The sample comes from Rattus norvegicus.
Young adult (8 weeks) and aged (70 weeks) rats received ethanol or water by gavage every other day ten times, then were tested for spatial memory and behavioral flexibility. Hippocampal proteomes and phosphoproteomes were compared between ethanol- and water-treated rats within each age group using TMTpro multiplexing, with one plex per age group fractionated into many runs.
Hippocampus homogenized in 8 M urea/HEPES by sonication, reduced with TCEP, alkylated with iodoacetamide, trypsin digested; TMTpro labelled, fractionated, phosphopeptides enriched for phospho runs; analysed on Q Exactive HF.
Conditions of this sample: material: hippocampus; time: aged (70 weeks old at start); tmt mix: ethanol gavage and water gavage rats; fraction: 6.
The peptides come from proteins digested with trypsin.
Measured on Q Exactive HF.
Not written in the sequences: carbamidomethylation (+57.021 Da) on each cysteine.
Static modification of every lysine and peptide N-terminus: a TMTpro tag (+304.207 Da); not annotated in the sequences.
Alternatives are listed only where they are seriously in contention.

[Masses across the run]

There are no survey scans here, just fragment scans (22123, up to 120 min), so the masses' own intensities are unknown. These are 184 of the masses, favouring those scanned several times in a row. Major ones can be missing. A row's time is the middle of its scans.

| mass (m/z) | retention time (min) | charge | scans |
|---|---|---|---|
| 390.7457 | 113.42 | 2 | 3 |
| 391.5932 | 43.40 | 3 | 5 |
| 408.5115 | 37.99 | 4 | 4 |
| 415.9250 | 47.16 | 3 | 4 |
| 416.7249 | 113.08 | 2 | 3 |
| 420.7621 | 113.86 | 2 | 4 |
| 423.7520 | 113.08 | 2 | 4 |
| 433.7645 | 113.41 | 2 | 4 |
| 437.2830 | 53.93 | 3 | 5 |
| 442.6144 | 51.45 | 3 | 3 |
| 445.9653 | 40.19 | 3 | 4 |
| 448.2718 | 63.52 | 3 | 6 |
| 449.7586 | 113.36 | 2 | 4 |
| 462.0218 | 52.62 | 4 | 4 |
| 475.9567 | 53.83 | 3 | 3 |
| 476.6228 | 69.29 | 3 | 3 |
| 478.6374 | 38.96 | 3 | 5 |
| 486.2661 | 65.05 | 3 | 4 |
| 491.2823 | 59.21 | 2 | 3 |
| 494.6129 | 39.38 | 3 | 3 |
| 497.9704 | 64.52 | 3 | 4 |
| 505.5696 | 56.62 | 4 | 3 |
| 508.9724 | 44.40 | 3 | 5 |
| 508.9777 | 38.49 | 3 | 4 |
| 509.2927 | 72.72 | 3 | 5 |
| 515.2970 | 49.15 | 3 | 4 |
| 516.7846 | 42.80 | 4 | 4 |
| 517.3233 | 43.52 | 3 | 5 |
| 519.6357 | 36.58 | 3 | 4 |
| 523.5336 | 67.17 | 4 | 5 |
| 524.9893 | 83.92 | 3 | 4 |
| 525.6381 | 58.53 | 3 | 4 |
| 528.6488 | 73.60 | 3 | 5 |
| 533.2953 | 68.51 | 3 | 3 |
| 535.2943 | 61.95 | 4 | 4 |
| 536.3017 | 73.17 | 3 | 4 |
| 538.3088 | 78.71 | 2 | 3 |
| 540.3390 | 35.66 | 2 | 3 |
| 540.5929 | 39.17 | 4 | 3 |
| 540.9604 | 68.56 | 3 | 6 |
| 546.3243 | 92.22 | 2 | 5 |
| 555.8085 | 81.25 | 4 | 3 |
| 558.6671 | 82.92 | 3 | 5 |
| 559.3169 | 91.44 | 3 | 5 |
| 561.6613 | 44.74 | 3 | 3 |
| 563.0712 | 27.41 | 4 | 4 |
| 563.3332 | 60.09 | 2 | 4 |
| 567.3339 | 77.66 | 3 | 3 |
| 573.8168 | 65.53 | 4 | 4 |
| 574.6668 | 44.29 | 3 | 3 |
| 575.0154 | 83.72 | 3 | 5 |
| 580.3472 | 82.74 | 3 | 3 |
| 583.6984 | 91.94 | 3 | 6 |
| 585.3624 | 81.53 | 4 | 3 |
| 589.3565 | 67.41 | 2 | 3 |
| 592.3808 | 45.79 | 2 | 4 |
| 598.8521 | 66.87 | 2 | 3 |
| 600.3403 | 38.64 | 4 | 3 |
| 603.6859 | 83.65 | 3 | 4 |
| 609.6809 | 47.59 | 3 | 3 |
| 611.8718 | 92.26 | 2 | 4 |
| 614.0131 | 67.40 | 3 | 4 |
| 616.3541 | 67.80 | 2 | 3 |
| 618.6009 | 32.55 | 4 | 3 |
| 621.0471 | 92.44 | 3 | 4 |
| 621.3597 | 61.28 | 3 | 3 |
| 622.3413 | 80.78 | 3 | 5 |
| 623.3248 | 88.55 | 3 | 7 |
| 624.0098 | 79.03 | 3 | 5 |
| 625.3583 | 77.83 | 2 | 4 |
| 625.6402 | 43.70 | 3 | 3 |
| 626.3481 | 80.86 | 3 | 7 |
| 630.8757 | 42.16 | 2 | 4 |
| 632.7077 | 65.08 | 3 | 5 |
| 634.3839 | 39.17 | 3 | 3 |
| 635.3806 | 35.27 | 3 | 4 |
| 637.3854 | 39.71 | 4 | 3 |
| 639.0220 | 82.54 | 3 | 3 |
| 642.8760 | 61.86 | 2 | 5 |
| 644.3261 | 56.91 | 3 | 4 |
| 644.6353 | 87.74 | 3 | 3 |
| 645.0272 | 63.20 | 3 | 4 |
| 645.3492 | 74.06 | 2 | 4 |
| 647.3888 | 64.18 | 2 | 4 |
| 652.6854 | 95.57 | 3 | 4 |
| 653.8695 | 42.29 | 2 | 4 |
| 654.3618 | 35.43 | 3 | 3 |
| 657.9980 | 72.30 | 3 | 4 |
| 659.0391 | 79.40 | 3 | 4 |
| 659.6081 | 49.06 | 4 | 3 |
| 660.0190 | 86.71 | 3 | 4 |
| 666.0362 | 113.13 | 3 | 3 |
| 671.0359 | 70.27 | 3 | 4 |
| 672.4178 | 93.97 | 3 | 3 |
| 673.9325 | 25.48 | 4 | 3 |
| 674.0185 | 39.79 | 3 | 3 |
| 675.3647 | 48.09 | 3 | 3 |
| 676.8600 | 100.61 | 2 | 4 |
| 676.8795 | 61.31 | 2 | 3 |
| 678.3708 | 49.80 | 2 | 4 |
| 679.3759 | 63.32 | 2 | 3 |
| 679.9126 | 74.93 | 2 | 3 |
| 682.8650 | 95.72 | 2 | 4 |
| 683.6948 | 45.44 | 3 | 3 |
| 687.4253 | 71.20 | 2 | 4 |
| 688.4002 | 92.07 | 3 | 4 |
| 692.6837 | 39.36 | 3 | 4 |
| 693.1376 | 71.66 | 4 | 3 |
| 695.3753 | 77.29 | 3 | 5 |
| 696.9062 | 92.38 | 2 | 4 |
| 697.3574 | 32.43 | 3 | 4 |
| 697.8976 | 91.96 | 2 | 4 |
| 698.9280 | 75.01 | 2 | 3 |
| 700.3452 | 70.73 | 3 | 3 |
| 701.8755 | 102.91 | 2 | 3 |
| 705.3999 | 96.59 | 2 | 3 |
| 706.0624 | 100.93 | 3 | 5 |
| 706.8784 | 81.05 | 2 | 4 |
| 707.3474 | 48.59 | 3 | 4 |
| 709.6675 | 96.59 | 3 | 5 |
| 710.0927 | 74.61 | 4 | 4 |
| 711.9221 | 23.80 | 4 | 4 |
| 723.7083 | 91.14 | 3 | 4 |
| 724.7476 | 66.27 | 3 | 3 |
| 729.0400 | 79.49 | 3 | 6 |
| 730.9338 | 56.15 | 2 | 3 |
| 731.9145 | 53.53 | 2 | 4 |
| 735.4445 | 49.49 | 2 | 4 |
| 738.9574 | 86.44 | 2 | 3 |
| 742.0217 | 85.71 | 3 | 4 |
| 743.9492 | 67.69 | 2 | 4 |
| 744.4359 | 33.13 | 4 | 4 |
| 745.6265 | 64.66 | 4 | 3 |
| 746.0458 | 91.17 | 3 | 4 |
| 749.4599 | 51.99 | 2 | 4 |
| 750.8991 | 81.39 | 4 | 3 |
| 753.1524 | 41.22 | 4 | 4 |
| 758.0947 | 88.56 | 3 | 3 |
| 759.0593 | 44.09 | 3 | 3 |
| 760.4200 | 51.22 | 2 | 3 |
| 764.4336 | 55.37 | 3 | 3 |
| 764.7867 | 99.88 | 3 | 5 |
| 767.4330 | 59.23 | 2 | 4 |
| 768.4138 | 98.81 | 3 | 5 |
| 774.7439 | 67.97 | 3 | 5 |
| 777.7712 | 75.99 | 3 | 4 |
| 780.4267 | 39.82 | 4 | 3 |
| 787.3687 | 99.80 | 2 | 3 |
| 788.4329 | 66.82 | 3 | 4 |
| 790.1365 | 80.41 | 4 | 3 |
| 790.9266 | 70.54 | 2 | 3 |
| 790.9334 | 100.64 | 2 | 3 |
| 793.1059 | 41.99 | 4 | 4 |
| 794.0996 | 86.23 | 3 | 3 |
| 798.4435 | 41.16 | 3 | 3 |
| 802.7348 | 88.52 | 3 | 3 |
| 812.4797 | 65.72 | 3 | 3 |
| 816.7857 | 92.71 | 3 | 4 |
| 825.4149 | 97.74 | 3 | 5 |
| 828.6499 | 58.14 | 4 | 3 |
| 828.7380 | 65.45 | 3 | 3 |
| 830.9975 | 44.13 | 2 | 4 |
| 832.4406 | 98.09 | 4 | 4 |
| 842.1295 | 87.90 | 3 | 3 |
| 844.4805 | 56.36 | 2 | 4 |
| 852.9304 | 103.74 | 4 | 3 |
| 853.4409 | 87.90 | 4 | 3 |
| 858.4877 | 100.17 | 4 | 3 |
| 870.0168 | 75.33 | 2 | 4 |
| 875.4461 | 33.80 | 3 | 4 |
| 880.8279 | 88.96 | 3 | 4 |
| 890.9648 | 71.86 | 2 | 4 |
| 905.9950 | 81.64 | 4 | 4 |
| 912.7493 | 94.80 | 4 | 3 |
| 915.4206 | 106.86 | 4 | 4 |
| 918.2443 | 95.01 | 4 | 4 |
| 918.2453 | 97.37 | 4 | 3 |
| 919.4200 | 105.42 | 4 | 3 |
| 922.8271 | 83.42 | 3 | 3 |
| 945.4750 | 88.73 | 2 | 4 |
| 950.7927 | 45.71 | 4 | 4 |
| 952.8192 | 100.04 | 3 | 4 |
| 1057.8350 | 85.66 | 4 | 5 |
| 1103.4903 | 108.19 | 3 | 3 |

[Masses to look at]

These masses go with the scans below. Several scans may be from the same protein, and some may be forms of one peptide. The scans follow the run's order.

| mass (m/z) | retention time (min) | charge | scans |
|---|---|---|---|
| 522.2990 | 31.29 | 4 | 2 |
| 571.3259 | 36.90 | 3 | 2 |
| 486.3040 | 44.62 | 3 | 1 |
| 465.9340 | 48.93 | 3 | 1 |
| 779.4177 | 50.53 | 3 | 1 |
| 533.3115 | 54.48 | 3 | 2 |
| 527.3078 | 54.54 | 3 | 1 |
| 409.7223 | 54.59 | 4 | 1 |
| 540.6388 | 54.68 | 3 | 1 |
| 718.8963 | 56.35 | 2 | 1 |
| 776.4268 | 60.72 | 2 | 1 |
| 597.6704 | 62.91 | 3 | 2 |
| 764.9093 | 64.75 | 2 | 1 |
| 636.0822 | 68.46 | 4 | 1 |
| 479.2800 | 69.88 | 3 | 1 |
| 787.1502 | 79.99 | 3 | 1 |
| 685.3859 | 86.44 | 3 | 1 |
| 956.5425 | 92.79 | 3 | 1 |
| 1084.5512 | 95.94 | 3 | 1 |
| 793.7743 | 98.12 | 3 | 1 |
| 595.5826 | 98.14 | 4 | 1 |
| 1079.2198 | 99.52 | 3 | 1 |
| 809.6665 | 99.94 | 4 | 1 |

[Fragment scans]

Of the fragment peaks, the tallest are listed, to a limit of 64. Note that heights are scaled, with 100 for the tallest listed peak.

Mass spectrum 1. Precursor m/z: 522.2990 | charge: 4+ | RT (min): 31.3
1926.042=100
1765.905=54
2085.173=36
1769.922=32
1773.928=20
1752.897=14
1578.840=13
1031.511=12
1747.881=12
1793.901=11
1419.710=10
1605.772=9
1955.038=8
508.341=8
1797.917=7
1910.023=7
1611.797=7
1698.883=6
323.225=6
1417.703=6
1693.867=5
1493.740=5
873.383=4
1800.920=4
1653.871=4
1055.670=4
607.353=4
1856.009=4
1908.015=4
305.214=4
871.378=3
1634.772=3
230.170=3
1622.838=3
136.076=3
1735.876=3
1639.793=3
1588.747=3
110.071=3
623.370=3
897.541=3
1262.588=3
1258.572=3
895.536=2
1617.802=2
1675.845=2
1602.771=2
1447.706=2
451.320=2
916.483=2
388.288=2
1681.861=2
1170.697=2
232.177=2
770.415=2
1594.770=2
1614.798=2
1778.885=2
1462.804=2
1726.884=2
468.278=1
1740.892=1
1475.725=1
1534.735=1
Peptide candidates:
  YRYEDKDGK - very likely, 90%
Fragment matches:
* 136.076 = imm. Y
* 305.214 = cleaved tag
* 451.320 = y1+
* 468.278 = b1+
* 508.341 = y2+
* 607.353 = b2-NH3+
* 623.370 = y3+
* 770.415 = b3-NH3+
* 916.483 = b4+
* 1031.511 = b5+
* 1055.670 = y4+
* 1170.697 = y5+
* 1462.804 = y7+
* 1578.840 = b7+

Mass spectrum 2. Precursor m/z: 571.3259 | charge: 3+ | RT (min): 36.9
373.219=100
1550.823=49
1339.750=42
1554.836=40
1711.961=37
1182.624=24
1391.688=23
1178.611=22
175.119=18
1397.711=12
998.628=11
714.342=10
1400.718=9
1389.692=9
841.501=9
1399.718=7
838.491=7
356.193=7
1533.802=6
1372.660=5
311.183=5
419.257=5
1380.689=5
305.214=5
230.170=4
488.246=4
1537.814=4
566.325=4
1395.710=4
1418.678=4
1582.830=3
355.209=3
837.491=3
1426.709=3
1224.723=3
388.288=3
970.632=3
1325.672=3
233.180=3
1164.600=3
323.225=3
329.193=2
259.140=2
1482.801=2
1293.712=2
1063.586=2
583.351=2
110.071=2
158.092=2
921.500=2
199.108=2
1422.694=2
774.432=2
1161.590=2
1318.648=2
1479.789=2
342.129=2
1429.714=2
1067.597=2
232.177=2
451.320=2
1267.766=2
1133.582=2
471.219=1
Peptide candidates:
  NFKPEDPTR - near certain, 99%
Fragment matches:
* 158.092 = y1-NH3+
* 175.119 = y1+
* 259.140 = y2-NH3+
* 305.214 = cleaved tag
* 342.129 = PED internal
* 355.209 = y3-H2O+
* 356.193 = y3-NH3+
* 373.219 = y3+
* 419.257 = b1+
* 471.219 = y4-NH3+
* 488.246 = y4+
* 566.325 = b2+
* 714.342 = y6+
* 774.432 = KPED internal
* 970.632 = a3+
* 998.628 = b3+
* 1224.723 = b5+
* 1293.712 = y8+
* 1339.750 = b6+
* 1711.961 = p+

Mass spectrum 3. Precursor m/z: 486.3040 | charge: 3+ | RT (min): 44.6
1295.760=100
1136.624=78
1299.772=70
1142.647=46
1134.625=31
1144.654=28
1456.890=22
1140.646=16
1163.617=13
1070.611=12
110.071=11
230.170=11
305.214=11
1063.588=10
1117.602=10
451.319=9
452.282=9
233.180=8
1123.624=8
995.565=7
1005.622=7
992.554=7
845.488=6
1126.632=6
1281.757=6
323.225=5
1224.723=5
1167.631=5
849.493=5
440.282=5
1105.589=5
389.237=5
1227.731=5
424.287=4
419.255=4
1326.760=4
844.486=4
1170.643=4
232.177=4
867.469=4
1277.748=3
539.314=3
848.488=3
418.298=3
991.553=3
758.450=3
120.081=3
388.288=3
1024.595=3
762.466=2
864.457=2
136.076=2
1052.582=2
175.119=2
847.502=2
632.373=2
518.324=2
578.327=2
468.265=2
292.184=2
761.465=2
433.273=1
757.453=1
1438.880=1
Peptide candidates: unknown

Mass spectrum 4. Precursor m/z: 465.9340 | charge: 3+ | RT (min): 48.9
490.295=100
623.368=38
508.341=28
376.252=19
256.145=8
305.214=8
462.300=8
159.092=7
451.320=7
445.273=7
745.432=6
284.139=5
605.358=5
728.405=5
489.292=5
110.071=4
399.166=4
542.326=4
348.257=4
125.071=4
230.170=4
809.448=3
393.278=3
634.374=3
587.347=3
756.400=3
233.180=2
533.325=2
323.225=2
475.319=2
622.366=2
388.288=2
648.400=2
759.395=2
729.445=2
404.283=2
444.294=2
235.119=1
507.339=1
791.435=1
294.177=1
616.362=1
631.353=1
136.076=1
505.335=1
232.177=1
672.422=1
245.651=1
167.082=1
Peptide candidates:
  ANPWDGK - near certain, 99%
Fragment matches:
* 159.092 = imm. W
* 256.145 = PW-CO internal
* 284.139 = PW internal
* 305.214 = cleaved tag
* 348.257 = a1+
* 376.252 = b1+
* 399.166 = PWD internal
* 451.320 = y1+
* 462.300 = a2+
* 490.295 = b2+
* 508.341 = y2+
* 587.347 = b3+
* 605.358 = y3-H2O+
* 623.368 = y3+
* 756.400 = b4-NH3+
* 791.435 = y4-H2O+
* 809.448 = y4+

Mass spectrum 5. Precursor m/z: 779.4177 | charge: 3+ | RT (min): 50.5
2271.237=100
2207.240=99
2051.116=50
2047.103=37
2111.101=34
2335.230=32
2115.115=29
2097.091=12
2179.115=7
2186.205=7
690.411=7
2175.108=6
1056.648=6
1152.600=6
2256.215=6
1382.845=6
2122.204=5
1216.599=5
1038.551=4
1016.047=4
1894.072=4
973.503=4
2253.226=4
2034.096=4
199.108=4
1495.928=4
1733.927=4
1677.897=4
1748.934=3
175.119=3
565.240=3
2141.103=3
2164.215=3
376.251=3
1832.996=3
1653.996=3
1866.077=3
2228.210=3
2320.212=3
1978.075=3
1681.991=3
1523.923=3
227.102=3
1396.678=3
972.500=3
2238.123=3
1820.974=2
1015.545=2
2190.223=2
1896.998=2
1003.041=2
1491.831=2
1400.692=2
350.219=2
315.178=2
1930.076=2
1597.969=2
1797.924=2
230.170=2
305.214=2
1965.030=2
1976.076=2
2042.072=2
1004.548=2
Peptide candidates:
  AVSGAPLRPGTVLGTM(ox)EM(ox)GR - very likely, 90%
Fragment matches:
* 175.119 = y1+
* 305.214 = cleaved tag
* 315.178 = y3-CH4SO+
* 376.251 = b1+
* 690.411 = b5+
* 1056.648 = b8+
* 1216.599 = y12-CH4SO+
* 1495.928 = a13+
* 1523.923 = b13+
* 1653.996 = a15+
* 1681.991 = b15+
* 1797.924 = y18-CH4SO+
* 1894.072 = b17-CH4SO+
* 1896.998 = y19-CH4SO+

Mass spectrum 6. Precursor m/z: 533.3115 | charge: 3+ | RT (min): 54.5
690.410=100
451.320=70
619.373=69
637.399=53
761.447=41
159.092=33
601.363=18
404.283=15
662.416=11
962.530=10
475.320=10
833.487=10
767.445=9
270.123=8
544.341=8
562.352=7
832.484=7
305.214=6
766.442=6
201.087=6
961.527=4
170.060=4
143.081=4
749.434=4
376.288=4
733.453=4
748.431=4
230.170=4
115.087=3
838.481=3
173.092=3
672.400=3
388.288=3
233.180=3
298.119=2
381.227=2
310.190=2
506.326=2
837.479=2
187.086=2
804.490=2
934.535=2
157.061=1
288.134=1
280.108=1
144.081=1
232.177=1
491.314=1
Peptide candidates:
  VASGAAAEWK - near certain, 99%
Fragment matches:
* 115.087 = AA-CO internal
* 143.081 = AA internal
* 159.092 = imm. W
* 173.092 = AE-CO internal
* 201.087 = AE internal
* 305.214 = cleaved tag
* 376.288 = a1+
* 404.283 = b1+
* 451.320 = y1+
* 475.320 = b2+
* 544.341 = b3-H2O+
* 562.352 = b3+
* 601.363 = b4-H2O+
* 619.373 = b4+
* 637.399 = y2+
* 662.416 = a5+
* 672.400 = b5-H2O+
* 690.410 = b5+
* 733.453 = a6+
* 748.431 = y3-H2O+
* 761.447 = b6+
* 766.442 = y3+
* 804.490 = a7+
* 832.484 = b7+
* 837.479 = y4+
* 961.527 = b8+
* 962.530 = y6-NH3+

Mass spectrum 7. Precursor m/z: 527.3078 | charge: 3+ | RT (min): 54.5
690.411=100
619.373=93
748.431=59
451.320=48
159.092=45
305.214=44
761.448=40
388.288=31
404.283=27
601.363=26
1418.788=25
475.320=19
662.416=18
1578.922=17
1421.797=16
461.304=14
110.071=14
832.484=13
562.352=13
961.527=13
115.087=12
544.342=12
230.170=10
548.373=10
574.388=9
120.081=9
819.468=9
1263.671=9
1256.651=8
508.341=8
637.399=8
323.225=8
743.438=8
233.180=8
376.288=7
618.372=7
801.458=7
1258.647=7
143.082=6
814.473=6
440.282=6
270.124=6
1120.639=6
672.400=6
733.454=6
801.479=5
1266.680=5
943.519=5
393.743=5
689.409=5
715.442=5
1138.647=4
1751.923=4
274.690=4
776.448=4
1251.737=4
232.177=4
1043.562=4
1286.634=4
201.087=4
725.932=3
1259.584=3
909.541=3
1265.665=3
Relative to scan 6, the neutral mass is about 18.01 Da lighter. Recurring here: that scan's b2+, b3+, b4+, b5+, b6+, b7+, y1+ and y2+. Shifted by that mass: scan 6's b8+ to 943.519, y3+ to 748.431, y4+ to 819.468.
Peptide candidates:
  VASGAAAE(-h2o)WK - very likely, 90%
Fragment matches:
* 115.087 = AA-CO internal
* 143.082 = AA internal
* 159.092 = imm. W
* 305.214 = cleaved tag
* 376.288 = a1+
* 404.283 = b1+
* 451.320 = y1+
* 475.320 = b2+
* 544.342 = b3-H2O+
* 562.352 = b3+
* 601.363 = b4-H2O+
* 619.373 = b4+
* 637.399 = y2+
* 662.416 = a5+
* 672.400 = b5-H2O+
* 690.411 = b5+
* 733.454 = a6+
* 743.438 = b6-H2O+
* 748.431 = y3+
* 761.448 = b6+
* 801.458 = y4-H2O+
* 814.473 = b7-H2O+
* 819.468 = y4+
* 832.484 = b7+
* 943.519 = b8+

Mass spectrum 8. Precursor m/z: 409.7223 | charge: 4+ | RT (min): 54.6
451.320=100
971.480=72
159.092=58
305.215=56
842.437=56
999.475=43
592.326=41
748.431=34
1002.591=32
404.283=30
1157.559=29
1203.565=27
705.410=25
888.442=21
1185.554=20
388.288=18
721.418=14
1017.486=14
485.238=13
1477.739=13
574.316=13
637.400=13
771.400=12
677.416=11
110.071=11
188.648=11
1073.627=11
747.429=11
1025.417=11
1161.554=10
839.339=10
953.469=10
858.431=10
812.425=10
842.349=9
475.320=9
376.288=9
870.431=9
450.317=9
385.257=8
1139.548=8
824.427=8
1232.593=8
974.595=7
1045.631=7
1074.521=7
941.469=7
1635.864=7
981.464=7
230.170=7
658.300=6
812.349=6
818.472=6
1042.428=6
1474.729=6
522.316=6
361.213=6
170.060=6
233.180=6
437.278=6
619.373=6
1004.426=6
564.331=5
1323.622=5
Compared with scan 6, the neutral mass is about 37.95 Da heavier. Shared peaks include scan 6's b1+, b2+, b4+, y1+ and y2+. Moved by the same mass: that scan's b8+ to 999.475.
Peptide candidates:
  VASGAAAEWK, carrying a calcium ion in place of two protons (+37.947 Da) at an undetermined site - very likely, 90%
Fragment matches:
* 159.092 = imm. W
* 305.215 = cleaved tag
* 376.288 = a1+
* 404.283 = b1+
* 451.320 = y1+
* 475.320 = b2+
* 619.373 = b4+
* 637.400 = y2+
* 971.480 = a8+
* 981.464 = b8-H2O+
* 999.475 = b8+
* 1074.521 = y7+
* 1157.559 = a9+
* 1161.554 = y8+
* 1185.554 = b9+
* 1232.593 = y9+
* 1635.864 = p+

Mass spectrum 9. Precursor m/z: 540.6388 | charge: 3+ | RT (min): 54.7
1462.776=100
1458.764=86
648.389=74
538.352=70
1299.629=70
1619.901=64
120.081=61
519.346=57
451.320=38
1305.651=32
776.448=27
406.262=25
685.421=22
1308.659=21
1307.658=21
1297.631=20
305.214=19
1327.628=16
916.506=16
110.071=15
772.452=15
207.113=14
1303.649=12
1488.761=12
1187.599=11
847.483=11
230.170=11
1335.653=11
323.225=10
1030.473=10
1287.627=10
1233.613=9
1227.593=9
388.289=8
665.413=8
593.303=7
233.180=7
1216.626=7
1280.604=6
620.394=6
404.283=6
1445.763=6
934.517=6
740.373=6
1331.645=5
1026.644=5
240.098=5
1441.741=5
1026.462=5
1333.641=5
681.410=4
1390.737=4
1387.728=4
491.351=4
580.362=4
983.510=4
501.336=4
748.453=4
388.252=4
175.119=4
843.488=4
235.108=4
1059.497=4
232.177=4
Peptide candidates: no confident match

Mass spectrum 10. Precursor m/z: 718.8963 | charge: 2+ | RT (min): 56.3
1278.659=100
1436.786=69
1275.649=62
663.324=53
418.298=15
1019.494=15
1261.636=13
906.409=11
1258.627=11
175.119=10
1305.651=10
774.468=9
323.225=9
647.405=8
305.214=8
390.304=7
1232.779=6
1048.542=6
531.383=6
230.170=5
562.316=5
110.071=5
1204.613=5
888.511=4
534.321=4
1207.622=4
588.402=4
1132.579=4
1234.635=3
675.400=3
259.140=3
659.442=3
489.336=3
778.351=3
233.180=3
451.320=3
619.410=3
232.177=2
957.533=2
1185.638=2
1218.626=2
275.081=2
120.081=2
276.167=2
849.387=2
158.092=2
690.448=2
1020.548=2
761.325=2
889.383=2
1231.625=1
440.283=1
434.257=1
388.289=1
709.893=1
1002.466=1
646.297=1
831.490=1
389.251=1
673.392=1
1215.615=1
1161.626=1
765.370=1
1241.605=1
Peptide candidates:
  LLGADGGCITR - near certain, 99%
Fragment matches:
* 158.092 = y1-NH3+
* 175.119 = y1+
* 259.140 = y2-NH3+
* 275.081 = GGC internal
* 276.167 = y2+
* 305.214 = cleaved tag
* 389.251 = y3+
* 390.304 = a1+
* 418.298 = b1+
* 531.383 = b2+
* 588.402 = b3+
* 646.297 = y6-NH3+
* 659.442 = b4+
* 663.324 = y6+
* 709.893 = p-H2O++
* 761.325 = y7-NH3+
* 774.468 = b5+
* 778.351 = y7+
* 831.490 = b6+
* 849.387 = y8+
* 888.511 = b7+
* 889.383 = y9-NH3+
* 906.409 = y9+
* 1002.466 = y10-NH3+
* 1019.494 = y10+
* 1020.548 = a8+
* 1048.542 = b8+
* 1161.626 = b9+
* 1436.786 = p+

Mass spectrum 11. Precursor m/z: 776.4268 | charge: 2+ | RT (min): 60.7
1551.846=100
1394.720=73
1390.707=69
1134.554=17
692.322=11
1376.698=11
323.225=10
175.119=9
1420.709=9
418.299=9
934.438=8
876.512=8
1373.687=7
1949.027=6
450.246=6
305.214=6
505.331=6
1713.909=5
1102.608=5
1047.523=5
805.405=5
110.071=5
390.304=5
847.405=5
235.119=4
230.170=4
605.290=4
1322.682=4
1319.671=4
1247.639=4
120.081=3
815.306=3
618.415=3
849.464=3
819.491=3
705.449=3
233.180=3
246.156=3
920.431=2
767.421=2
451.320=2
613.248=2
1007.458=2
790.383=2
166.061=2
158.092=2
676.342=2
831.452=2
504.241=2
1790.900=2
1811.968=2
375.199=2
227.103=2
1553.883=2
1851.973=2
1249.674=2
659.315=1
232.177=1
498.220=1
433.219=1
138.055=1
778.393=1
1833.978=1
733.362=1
Peptide candidates:
  LSLSGGGPEFQR - near certain, 99%
Fragment matches:
* 120.081 = imm. F
* 158.092 = y1-NH3+
* 175.119 = y1+
* 305.214 = cleaved tag
* 390.304 = a1+
* 418.299 = b1+
* 433.219 = y3-NH3+
* 450.246 = y3+
* 505.331 = b2+
* 618.415 = b3+
* 659.315 = y5-NH3+
* 676.342 = y5+
* 705.449 = b4+
* 733.362 = y6+
* 767.421 = p-H2O++
* 790.383 = y7+
* 819.491 = b6+
* 847.405 = y8+
* 876.512 = b7+
* 934.438 = y9+
* 1047.523 = y10+
* 1102.608 = b9+
* 1134.554 = y11+
* 1249.674 = b10+
* 1551.846 = p+

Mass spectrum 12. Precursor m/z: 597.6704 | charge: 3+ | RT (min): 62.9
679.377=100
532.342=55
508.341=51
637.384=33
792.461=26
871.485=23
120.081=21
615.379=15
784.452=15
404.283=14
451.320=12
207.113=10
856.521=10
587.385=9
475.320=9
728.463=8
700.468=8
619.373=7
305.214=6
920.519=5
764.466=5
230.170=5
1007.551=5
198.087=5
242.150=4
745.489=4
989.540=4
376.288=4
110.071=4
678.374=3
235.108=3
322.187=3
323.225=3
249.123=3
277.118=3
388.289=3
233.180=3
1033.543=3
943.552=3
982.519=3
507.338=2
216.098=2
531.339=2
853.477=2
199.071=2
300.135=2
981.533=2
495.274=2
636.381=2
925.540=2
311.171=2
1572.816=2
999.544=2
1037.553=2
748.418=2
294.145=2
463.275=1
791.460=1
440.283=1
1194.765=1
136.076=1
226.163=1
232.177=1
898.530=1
Peptide candidates:
  VAGM(ox)LQSFEGK - near certain, 99%
Fragment matches:
* 120.081 = imm. F
* 198.087 = QS-H2O internal
* 207.113 = SF-CO internal
* 216.098 = QS internal
* 226.163 = y1++
* 235.108 = SF internal
* 242.150 = LQ internal
* 249.123 = FE-CO internal
* 277.118 = FE internal
* 305.214 = cleaved tag
* 376.288 = a1+
* 404.283 = b1+
* 451.320 = y1+
* 475.320 = b2+
* 508.341 = y2+
* 532.342 = b3+
* 615.379 = b4-CH4SO+
* 619.373 = y3-H2O+
* 637.384 = y3+
* 679.377 = b4+
* 728.463 = b5-CH4SO+
* 764.466 = a5+
* 784.452 = y4+
* 792.461 = b5+
* 853.477 = y5-H2O+
* 856.521 = b6-CH4SO+
* 871.485 = y5+
* 920.519 = b6+
* 943.552 = b7-CH4SO+
* 981.533 = y6-H2O+
* 982.519 = y6-NH3+
* 989.540 = b7-H2O+
* 999.544 = y6+
* 1007.551 = b7+

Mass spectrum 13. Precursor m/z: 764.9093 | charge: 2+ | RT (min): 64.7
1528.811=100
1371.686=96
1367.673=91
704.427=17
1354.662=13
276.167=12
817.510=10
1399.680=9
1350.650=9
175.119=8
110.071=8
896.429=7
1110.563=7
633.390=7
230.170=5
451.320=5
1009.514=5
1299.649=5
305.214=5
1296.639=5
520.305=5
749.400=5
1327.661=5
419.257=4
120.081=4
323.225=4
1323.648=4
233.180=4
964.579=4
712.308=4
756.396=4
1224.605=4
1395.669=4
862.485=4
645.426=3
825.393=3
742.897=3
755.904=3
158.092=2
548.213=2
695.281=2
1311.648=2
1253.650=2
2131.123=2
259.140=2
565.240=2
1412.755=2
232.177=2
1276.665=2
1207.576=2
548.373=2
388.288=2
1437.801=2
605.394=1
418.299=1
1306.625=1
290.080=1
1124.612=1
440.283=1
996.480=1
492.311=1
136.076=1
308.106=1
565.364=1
Peptide candidates:
  NTIAIFCETR - near certain, 99%
Fragment matches:
* 120.081 = imm. F
* 158.092 = y1-NH3+
* 175.119 = y1+
* 259.140 = y2-NH3+
* 276.167 = y2+
* 305.214 = cleaved tag
* 419.257 = b1+
* 492.311 = a2+
* 520.305 = b2+
* 548.213 = y4-NH3+
* 565.240 = y4+
* 605.394 = a3+
* 633.390 = b3+
* 695.281 = y5-NH3+
* 704.427 = b4+
* 712.308 = y5+
* 755.904 = p-H2O++
* 756.396 = p-NH3++
* 817.510 = b5+
* 825.393 = y6+
* 896.429 = y7+
* 964.579 = b6+
* 1009.514 = y8+
* 1110.563 = y9+
* 1124.612 = b7+
* 1253.650 = b8+
* 1528.811 = p+

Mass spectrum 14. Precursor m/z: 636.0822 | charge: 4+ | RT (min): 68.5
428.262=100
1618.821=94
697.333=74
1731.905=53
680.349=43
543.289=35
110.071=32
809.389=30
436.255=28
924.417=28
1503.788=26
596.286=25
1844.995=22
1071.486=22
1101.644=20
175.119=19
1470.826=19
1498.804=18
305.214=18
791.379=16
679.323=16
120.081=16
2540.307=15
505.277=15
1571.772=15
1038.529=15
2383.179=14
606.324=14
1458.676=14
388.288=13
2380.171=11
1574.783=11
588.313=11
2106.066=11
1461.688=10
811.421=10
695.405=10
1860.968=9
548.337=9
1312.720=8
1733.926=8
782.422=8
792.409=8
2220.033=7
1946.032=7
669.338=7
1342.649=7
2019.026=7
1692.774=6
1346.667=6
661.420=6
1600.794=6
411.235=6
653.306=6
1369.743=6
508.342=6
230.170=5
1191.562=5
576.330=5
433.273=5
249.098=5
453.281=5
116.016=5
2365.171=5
Peptide candidates:
  MCTLIDKFDEHDGPVR - near certain, 99%
Fragment matches:
* 110.071 = imm. H
* 120.081 = imm. F
* 175.119 = y1+
* 305.214 = cleaved tag
* 411.235 = y4-NH3+
* 428.262 = y4+
* 436.255 = b1+
* 543.289 = y5+
* 548.337 = DK internal
* 596.286 = b2+
* 661.420 = IDK internal
* 669.338 = a3+
* 679.323 = b3-H2O+
* 680.349 = y6+
* 695.405 = DKF internal
* 697.333 = b3+
* 791.379 = y7-H2O+
* 792.409 = b4-H2O+
* 809.389 = y7+
* 924.417 = y8+
* 1038.529 = b6+
* 1071.486 = y9+
* 1470.826 = b7+
* 1503.788 = y10+
* 1600.794 = y11-H2O+
* 1618.821 = y11+
* 1731.905 = y12+
* 1844.995 = y13+
* 1946.032 = y14+
* 2106.066 = y15+

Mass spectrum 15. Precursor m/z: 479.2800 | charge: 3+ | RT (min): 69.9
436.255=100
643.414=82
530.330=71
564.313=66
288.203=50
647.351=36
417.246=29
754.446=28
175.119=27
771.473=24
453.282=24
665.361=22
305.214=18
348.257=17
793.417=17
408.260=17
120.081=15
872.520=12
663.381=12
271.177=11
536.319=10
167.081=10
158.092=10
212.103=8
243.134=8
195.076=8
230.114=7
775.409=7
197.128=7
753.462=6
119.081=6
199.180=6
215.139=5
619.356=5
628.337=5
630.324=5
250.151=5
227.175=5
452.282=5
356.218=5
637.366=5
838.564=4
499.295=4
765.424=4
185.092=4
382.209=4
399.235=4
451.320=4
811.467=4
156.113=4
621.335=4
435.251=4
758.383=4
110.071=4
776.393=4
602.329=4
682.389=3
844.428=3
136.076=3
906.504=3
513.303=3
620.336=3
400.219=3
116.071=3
Peptide candidates:
  MQTQLLELR - near certain, 99%
Fragment matches:
* 158.092 = y1-NH3+
* 175.119 = y1+
* 199.180 = LL-CO internal
* 212.103 = QT-H2O internal
* 215.139 = LE-CO internal
* 227.175 = LL internal
* 230.114 = QT internal
* 243.134 = LE internal
* 271.177 = y2-NH3+
* 288.203 = y2+
* 305.214 = cleaved tag
* 356.218 = LLE internal
* 399.235 = y3-H2O+
* 400.219 = y3-NH3+
* 408.260 = a1+
* 417.246 = y3+
* 436.255 = b1+
* 513.303 = y4-NH3+
* 530.330 = y4+
* 536.319 = a2+
* 564.313 = b2+
* 637.366 = a3+
* 643.414 = y5+
* 647.351 = b3-H2O+
* 665.361 = b3+
* 753.462 = y6-H2O+
* 754.446 = y6-NH3+
* 765.424 = a4+
* 771.473 = y6+
* 775.409 = b4-H2O+
* 776.393 = b4-NH3+
* 793.417 = b4+
* 872.520 = y7+
* 906.504 = b5+

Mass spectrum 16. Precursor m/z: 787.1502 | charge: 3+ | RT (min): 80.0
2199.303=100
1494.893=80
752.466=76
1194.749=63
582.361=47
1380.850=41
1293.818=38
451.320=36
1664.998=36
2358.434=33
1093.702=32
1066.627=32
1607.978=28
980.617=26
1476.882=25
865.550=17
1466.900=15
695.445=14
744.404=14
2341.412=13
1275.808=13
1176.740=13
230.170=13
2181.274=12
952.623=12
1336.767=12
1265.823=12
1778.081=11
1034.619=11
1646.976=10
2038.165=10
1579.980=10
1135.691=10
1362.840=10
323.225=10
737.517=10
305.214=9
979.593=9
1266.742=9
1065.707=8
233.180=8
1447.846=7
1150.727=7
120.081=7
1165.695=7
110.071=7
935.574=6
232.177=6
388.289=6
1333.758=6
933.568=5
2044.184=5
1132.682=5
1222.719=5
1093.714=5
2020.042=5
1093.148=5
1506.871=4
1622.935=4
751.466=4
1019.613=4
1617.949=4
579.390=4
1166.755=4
Peptide candidates:
  KGWLTVSNIGIMK - near certain, 99%
Fragment matches:
* 305.214 = cleaved tag
* 451.320 = y1+
* 582.361 = y2+
* 695.445 = y3+
* 737.517 = b1+
* 752.466 = y4+
* 865.550 = y5+
* 952.623 = a3+
* 979.593 = y6+
* 980.617 = b3+
* 1065.707 = a4+
* 1066.627 = y7+
* 1093.702 = b4+
* 1165.695 = y8+
* 1166.755 = a5+
* 1176.740 = b5-H2O+
* 1194.749 = b5+
* 1265.823 = a6+
* 1266.742 = y9+
* 1275.808 = b6-H2O+
* 1293.818 = b6+
* 1362.840 = b7-H2O+
* 1380.850 = b7+
* 1466.900 = a8+
* 1476.882 = b8-H2O+
* 1494.893 = b8+
* 1579.980 = a9+
* 1607.978 = b9+
* 1622.935 = y12+
* 1646.976 = b10-H2O+
* 1664.998 = b10+
* 1778.081 = b11+

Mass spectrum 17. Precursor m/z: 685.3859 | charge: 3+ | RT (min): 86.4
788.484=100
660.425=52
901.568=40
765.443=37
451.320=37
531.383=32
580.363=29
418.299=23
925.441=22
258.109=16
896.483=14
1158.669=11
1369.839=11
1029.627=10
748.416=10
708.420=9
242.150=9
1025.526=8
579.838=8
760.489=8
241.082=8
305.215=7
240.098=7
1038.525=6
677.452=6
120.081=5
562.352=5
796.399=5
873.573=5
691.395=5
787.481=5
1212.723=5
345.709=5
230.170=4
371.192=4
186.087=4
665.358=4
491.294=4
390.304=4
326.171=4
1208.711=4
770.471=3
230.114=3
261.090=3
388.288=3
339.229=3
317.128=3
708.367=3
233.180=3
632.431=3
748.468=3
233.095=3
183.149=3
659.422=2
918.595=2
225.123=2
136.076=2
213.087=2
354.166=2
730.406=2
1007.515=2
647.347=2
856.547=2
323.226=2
Peptide candidates:
  LLEQLQEMGQEK - near certain, 99%
Fragment matches:
* 186.087 = GQ internal
* 230.114 = EQ-CO internal
* 233.095 = EM-CO internal
* 240.098 = EQ-H2O internal
* 242.150 = QL internal
* 258.109 = EQ internal
* 261.090 = EM internal
* 305.215 = cleaved tag
* 317.128 = MGQ internal
* 345.709 = y3-H2O++
* 371.192 = LEQ internal
* 390.304 = a1+
* 418.299 = b1+
* 451.320 = y1+
* 531.383 = b2+
* 562.352 = y2-H2O+
* 580.363 = y2+
* 632.431 = a3+
* 660.425 = b3+
* 691.395 = y3-NH3+
* 708.420 = y3+
* 748.416 = y4-NH3+
* 760.489 = a4+
* 765.443 = y4+
* 770.471 = b4-H2O+
* 788.484 = b4+
* 873.573 = a5+
* 896.483 = y5+
* 901.568 = b5+
* 1007.515 = y6-H2O+
* 1025.526 = y6+
* 1029.627 = b6+
* 1158.669 = b7+

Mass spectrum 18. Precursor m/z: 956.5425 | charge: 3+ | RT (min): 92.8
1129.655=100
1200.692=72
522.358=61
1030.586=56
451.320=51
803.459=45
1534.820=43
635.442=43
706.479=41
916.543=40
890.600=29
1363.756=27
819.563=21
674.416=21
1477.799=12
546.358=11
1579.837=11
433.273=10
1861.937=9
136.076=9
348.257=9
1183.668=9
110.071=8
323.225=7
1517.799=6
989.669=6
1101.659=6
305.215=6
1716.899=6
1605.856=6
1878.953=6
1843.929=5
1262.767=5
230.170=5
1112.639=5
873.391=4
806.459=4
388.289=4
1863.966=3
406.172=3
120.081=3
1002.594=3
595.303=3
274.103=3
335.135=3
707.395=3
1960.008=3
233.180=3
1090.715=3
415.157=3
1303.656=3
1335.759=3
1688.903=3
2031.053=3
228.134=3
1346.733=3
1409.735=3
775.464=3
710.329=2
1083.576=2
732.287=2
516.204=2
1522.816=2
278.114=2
Peptide candidates:
  QLQELNVAYNGAGDTVALALAK - near certain, 99%
Fragment matches:
* 136.076 = imm. Y
* 228.134 = LN internal
* 274.103 = GDT internal
* 278.114 = YN internal
* 305.215 = cleaved tag
* 335.135 = YNG internal
* 406.172 = AYNG internal
* 433.273 = b1+
* 451.320 = y1+
* 522.358 = y2+
* 546.358 = b2+
* 635.442 = y3+
* 674.416 = b3+
* 706.479 = y4+
* 775.464 = a4+
* 803.459 = b4+
* 819.563 = y5+
* 890.600 = y6+
* 916.543 = b5+
* 989.669 = y7+
* 1002.594 = a6+
* 1030.586 = b6+
* 1090.715 = y8+
* 1101.659 = a7+
* 1129.655 = b7+
* 1183.668 = b8-NH3+
* 1200.692 = b8+
* 1262.767 = y10+
* 1335.759 = a9+
* 1346.733 = b9-NH3+
* 1363.756 = b9+
* 1477.799 = b10+
* 1517.799 = b11-NH3+
* 1534.820 = b11+
* 1605.856 = b12+
* 1861.937 = b15-NH3+
* 1878.953 = b15+
* 1960.008 = b16-H2O+
* 2031.053 = b17-H2O+

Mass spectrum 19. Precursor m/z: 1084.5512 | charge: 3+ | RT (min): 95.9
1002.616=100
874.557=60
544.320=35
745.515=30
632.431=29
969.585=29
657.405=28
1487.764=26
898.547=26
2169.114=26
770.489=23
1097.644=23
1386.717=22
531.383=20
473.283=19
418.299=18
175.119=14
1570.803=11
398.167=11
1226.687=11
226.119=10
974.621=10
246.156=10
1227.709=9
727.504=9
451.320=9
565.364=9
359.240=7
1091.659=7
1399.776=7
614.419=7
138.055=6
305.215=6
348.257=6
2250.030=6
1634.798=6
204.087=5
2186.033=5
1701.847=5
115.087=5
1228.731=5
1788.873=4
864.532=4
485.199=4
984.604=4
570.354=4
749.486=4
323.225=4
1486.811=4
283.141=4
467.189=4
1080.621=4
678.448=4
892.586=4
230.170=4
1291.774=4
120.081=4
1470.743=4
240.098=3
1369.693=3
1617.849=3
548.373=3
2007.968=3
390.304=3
Peptide candidates:
  LLTLEQPQGDSMM(ox)TCEQAQLLANLAR - very likely, 95%
Fragment matches:
* 175.119 = y1+
* 226.119 = QP internal
* 246.156 = y2+
* 283.141 = PQG internal
* 305.215 = cleaved tag
* 359.240 = y3+
* 390.304 = a1+
* 398.167 = PQGD internal
* 418.299 = b1+
* 473.283 = y4+
* 485.199 = PQGDS internal
* 531.383 = b2+
* 544.320 = y5+
* 614.419 = b3-H2O+
* 632.431 = b3+
* 657.405 = y6+
* 727.504 = b4-H2O+
* 745.515 = b4+
* 770.489 = y7+
* 874.557 = b5+
* 898.547 = y8+
* 969.585 = y9+
* 974.621 = a6+
* 984.604 = b6-H2O+
* 1002.616 = b6+
* 1080.621 = y10-NH3+
* 1097.644 = y10+
* 1226.687 = y11+
* 1369.693 = y12-NH3+
* 1386.717 = y12+
* 1399.776 = b10+
* 1470.743 = y13-NH3+
* 1486.811 = b11+
* 1487.764 = y13+
* 1570.803 = y14-CH4SO+
* 1617.849 = b12+
* 1634.798 = y14+
* 1701.847 = y15-CH4SO+
* 1788.873 = y16-CH4SO+
* 2007.968 = b15-H2O+
* 2186.033 = y20-CH4SO+
* 2250.030 = y20+

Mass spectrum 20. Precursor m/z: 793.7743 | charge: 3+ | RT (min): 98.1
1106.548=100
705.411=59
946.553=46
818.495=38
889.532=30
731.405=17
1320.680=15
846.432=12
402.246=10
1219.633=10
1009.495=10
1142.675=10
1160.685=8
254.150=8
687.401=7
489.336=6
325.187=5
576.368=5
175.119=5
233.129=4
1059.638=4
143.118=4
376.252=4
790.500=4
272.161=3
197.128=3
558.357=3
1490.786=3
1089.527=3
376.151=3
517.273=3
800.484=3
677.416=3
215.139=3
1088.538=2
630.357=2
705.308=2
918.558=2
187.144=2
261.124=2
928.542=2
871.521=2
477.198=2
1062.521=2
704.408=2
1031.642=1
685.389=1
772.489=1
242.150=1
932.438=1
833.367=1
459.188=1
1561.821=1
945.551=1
Peptide candidates:
  ALSEIAGITLPYDTLDQVR - near certain, 99%
Fragment matches:
* 175.119 = y1+
* 187.144 = IT-CO internal
* 197.128 = IT-H2O internal
* 215.139 = IT internal
* 233.129 = PY-CO internal
* 242.150 = IAG internal
* 254.150 = GIT-H2O internal
* 261.124 = PY internal
* 272.161 = GIT internal
* 376.151 = PYD internal
* 376.252 = b1+
* 402.246 = y3+
* 477.198 = PYDT internal
* 489.336 = b2+
* 517.273 = y4+
* 558.357 = b3-H2O+
* 576.368 = b3+
* 630.357 = y5+
* 677.416 = a4+
* 687.401 = b4-H2O+
* 705.308 = PYDTLD internal
* 705.411 = b4+
* 731.405 = y6+
* 790.500 = a5+
* 800.484 = b5-H2O+
* 818.495 = b5+
* 846.432 = y7+
* 871.521 = b6-H2O+
* 889.532 = b6+
* 918.558 = a7+
* 928.542 = b7-H2O+
* 946.553 = b7+
* 1009.495 = y8+
* 1031.642 = a8+
* 1059.638 = b8+
* 1088.538 = y9-H2O+
* 1089.527 = y9-NH3+
* 1106.548 = y9+
* 1142.675 = b9-H2O+
* 1160.685 = b9+
* 1219.633 = y10+
* 1320.680 = y11+
* 1490.786 = y13+
* 1561.821 = y14+

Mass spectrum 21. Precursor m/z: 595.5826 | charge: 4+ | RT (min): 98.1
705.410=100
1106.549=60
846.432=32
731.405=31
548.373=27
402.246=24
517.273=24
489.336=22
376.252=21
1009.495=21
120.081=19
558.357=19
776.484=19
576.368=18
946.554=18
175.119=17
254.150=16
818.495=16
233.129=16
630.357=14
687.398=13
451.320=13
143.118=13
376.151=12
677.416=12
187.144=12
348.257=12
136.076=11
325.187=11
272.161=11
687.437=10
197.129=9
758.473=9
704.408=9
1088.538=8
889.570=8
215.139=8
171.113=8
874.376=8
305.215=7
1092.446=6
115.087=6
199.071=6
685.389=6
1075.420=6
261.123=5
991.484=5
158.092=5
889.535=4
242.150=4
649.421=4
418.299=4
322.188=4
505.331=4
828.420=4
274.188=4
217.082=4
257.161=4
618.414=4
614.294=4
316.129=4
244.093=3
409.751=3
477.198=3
The same neutral mass as scan 20, at another charge and at about the same time. Recurring here: scan 20's y1+, y3+, y4+, y5+, y6+, y7+, y8+ and y9+.
Peptide candidates:
  ALSEIAGITLPYDTLDQVR - near certain, 99%
Fragment matches:
* 136.076 = imm. Y
* 143.118 = GI-CO internal
* 158.092 = y1-NH3+
* 171.113 = GI internal
* 175.119 = y1+
* 187.144 = IT-CO internal
* 197.129 = IT-H2O internal
* 199.071 = SE-H2O internal
* 215.139 = IT internal
* 217.082 = SE internal
* 233.129 = PY-CO internal
* 242.150 = IAG internal
* 244.093 = DQ internal
* 254.150 = GIT-H2O internal
* 257.161 = y2-NH3+
* 261.123 = PY internal
* 272.161 = GIT internal
* 274.188 = y2+
* 305.215 = cleaved tag
* 348.257 = a1+
* 376.151 = PYD internal
* 376.252 = b1+
* 402.246 = y3+
* 477.198 = PYDT internal
* 489.336 = b2+
* 517.273 = y4+
* 548.373 = a3+
* 558.357 = b3-H2O+
* 576.368 = b3+
* 630.357 = y5+
* 677.416 = a4+
* 687.398 = b4-H2O+
* 705.410 = b4+
* 731.405 = y6+
* 818.495 = b5+
* 828.420 = y7-H2O+
* 846.432 = y7+
* 889.535 = b6+
* 946.554 = b7+
* 991.484 = y8-H2O+
* 1009.495 = y8+
* 1088.538 = y9-H2O+
* 1106.549 = y9+

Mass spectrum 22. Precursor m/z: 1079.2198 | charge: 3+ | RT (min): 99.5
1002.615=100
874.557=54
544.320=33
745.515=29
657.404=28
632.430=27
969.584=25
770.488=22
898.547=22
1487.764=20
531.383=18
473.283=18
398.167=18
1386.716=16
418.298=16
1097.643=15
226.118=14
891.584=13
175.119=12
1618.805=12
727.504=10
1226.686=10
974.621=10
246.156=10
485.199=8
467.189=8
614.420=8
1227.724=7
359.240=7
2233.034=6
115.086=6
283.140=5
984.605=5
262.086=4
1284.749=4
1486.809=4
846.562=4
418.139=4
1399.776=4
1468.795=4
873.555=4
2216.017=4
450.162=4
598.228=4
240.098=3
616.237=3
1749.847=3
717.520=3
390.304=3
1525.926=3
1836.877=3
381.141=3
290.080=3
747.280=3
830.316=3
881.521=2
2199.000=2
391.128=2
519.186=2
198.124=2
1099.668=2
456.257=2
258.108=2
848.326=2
Compared with scan 19, the neutral mass is about 15.99 Da lighter. Shared peaks include that scan's y6+, y7+, y8+, y9+, y10+, y11+, y12+ and y13+. Moved by the same mass: scan 19's y14+ to 1618.805.
Peptide candidates:
  LLTLEQPQGDSMMTCEQAQLLANLAR - near certain, 99%
Fragment matches:
* 175.119 = y1+
* 198.124 = QP-CO internal
* 226.118 = QP internal
* 240.098 = EQ-H2O internal
* 246.156 = y2+
* 258.108 = EQ internal
* 262.086 = TC internal
* 283.140 = PQG internal
* 290.080 = CE internal
* 359.240 = y3+
* 390.304 = a1+
* 391.128 = TCE internal
* 398.167 = PQGD internal
* 418.139 = CEQ internal
* 418.298 = b1+
* 456.257 = y4-NH3+
* 473.283 = y4+
* 485.199 = PQGDS internal
* 519.186 = TCEQ internal
* 531.383 = b2+
* 544.320 = y5+
* 614.420 = b3-H2O+
* 616.237 = PQGDSM internal
* 632.430 = b3+
* 657.404 = y6+
* 717.520 = a4+
* 727.504 = b4-H2O+
* 745.515 = b4+
* 770.488 = y7+
* 846.562 = a5+
* 874.557 = b5+
* 881.521 = y8-NH3+
* 898.547 = y8+
* 969.584 = y9+
* 974.621 = a6+
* 984.605 = b6-H2O+
* 1002.615 = b6+
* 1097.643 = y10+
* 1099.668 = b7+
* 1226.686 = y11+
* 1227.724 = b8+
* 1284.749 = b9+
* 1386.716 = y12+
* 1399.776 = b10+
* 1468.795 = b11-H2O+
* 1486.809 = b11+
* 1487.764 = y13+
* 1618.805 = y14+
* 1749.847 = y15+
* 1836.877 = y16+
* 2216.017 = y20-H2O+

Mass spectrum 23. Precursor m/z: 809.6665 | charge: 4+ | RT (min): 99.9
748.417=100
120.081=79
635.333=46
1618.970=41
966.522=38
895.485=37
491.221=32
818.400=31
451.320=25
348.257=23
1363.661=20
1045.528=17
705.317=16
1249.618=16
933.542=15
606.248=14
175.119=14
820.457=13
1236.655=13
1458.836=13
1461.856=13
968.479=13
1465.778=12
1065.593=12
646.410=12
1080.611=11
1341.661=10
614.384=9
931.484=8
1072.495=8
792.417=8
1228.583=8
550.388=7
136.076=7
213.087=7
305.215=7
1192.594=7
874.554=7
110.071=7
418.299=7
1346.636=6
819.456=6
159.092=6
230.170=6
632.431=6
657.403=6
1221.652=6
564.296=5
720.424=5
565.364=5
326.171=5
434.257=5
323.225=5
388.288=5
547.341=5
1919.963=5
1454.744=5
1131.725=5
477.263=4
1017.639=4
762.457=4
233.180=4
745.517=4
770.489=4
The same neutral mass as scan 22, in a different charge state and at about the same time. Recurring here: scan 22's b1+, b3+, b4+, b5+, y1+, y6+ and y7+.
Peptide candidates:
  LLTLEQPQGDSMMTCEQAQLLANLAR - very likely, 90%
Fragment matches:
* 175.119 = y1+
* 305.215 = cleaved tag
* 418.299 = b1+
* 632.431 = b3+
* 657.403 = y6+
* 745.517 = b4+
* 770.489 = y7+
* 874.554 = b5+
* 1080.611 = y10-NH3+

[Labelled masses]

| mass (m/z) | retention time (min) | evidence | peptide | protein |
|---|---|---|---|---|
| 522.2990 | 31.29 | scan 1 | YRYEDKDGK | Akr7a2 |
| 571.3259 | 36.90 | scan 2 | NFKPEDPTR | Dnm3 |
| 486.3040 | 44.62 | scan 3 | not assigned | - |
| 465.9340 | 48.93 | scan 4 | ANPWDGK | Akr7a2 |
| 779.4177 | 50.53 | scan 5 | AVSGAPLRPGTVLGTM(ox)EM(ox)GR | Akr7a2 |
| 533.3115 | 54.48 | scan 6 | VASGAAAEWK | Ndufs1 |
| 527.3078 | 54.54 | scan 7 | VASGAAAE(-h2o)WK | Ndufs1 |
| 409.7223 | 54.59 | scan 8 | VASGAAAEWK plus a calcium ion in place of two protons (+37.947 Da), site not determined | Ndufs1 |
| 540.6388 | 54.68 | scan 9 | not assigned | - |
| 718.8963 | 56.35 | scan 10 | LLGADGGCITR | Ndufs1 |
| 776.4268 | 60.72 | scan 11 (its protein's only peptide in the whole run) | LSLSGGGPEFQR | Mapk8ip2 (rests on one peptide) |
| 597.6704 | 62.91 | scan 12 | VAGM(ox)LQSFEGK | Ndufs1 |
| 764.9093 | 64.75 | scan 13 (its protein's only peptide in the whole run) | NTIAIFCETR | Acsl4 (rests on one peptide) |
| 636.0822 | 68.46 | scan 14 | MCTLIDKFDEHDGPVR | Copa |
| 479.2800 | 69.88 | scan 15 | MQTQLLELR | Gripap1 |
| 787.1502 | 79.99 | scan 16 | KGWLTVSNIGIMK | Dnm3 |
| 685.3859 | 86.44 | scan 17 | LLEQLQEMGQEK | Gripap1 |
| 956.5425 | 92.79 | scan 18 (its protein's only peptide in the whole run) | QLQELNVAYNGAGDTVALALAK | Nlrx1 (rests on one peptide) |
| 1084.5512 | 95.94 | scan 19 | LLTLEQPQGDSMM(ox)TCEQAQLLANLAR | Catechol-O-methyltransferase domain containing 1 (Predicted), isoform CRA_b (A6KKT6) |
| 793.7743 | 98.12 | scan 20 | ALSEIAGITLPYDTLDQVR | Ndufs1 |
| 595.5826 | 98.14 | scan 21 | ALSEIAGITLPYDTLDQVR | Ndufs1 |
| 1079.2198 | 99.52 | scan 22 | LLTLEQPQGDSMMTCEQAQLLANLAR | Catechol-O-methyltransferase domain containing 1 (Predicted), isoform CRA_b (A6KKT6) |
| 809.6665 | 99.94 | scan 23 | LLTLEQPQGDSMMTCEQAQLLANLAR | Catechol-O-methyltransferase domain containing 1 (Predicted), isoform CRA_b (A6KKT6) |

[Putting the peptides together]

- Scans 1, 4 and 5: 3 peptides of Aflatoxin B1 aldehyde reductase member 2 (Akr7a2, Q8CG45). These scans cover residues 38-57, 114-120 and 245-253 of its 367 residues.
- Scans 2 and 16: 2 peptides of Dynamin-3 (Dnm3, Q08877). These scans cover residues 316-324 and 529-541 of its 869 residues.
- Scans 6, 7, 8, 10, 12, 20 and 21: 4 peptides of NADH-ubiquinone oxidoreductase 75 kDa subunit, mitochondrial (Ndufs1, Q66HF1). These scans cover residues 326-336, 502-511, 547-557 and 625-643 of its 727 residues.
- Scans 15 and 17: 2 peptides of GRIP1-associated protein 1 (Gripap1, Q9JHZ4). These scans cover residues 13-21 and 397-408 of its 837 residues.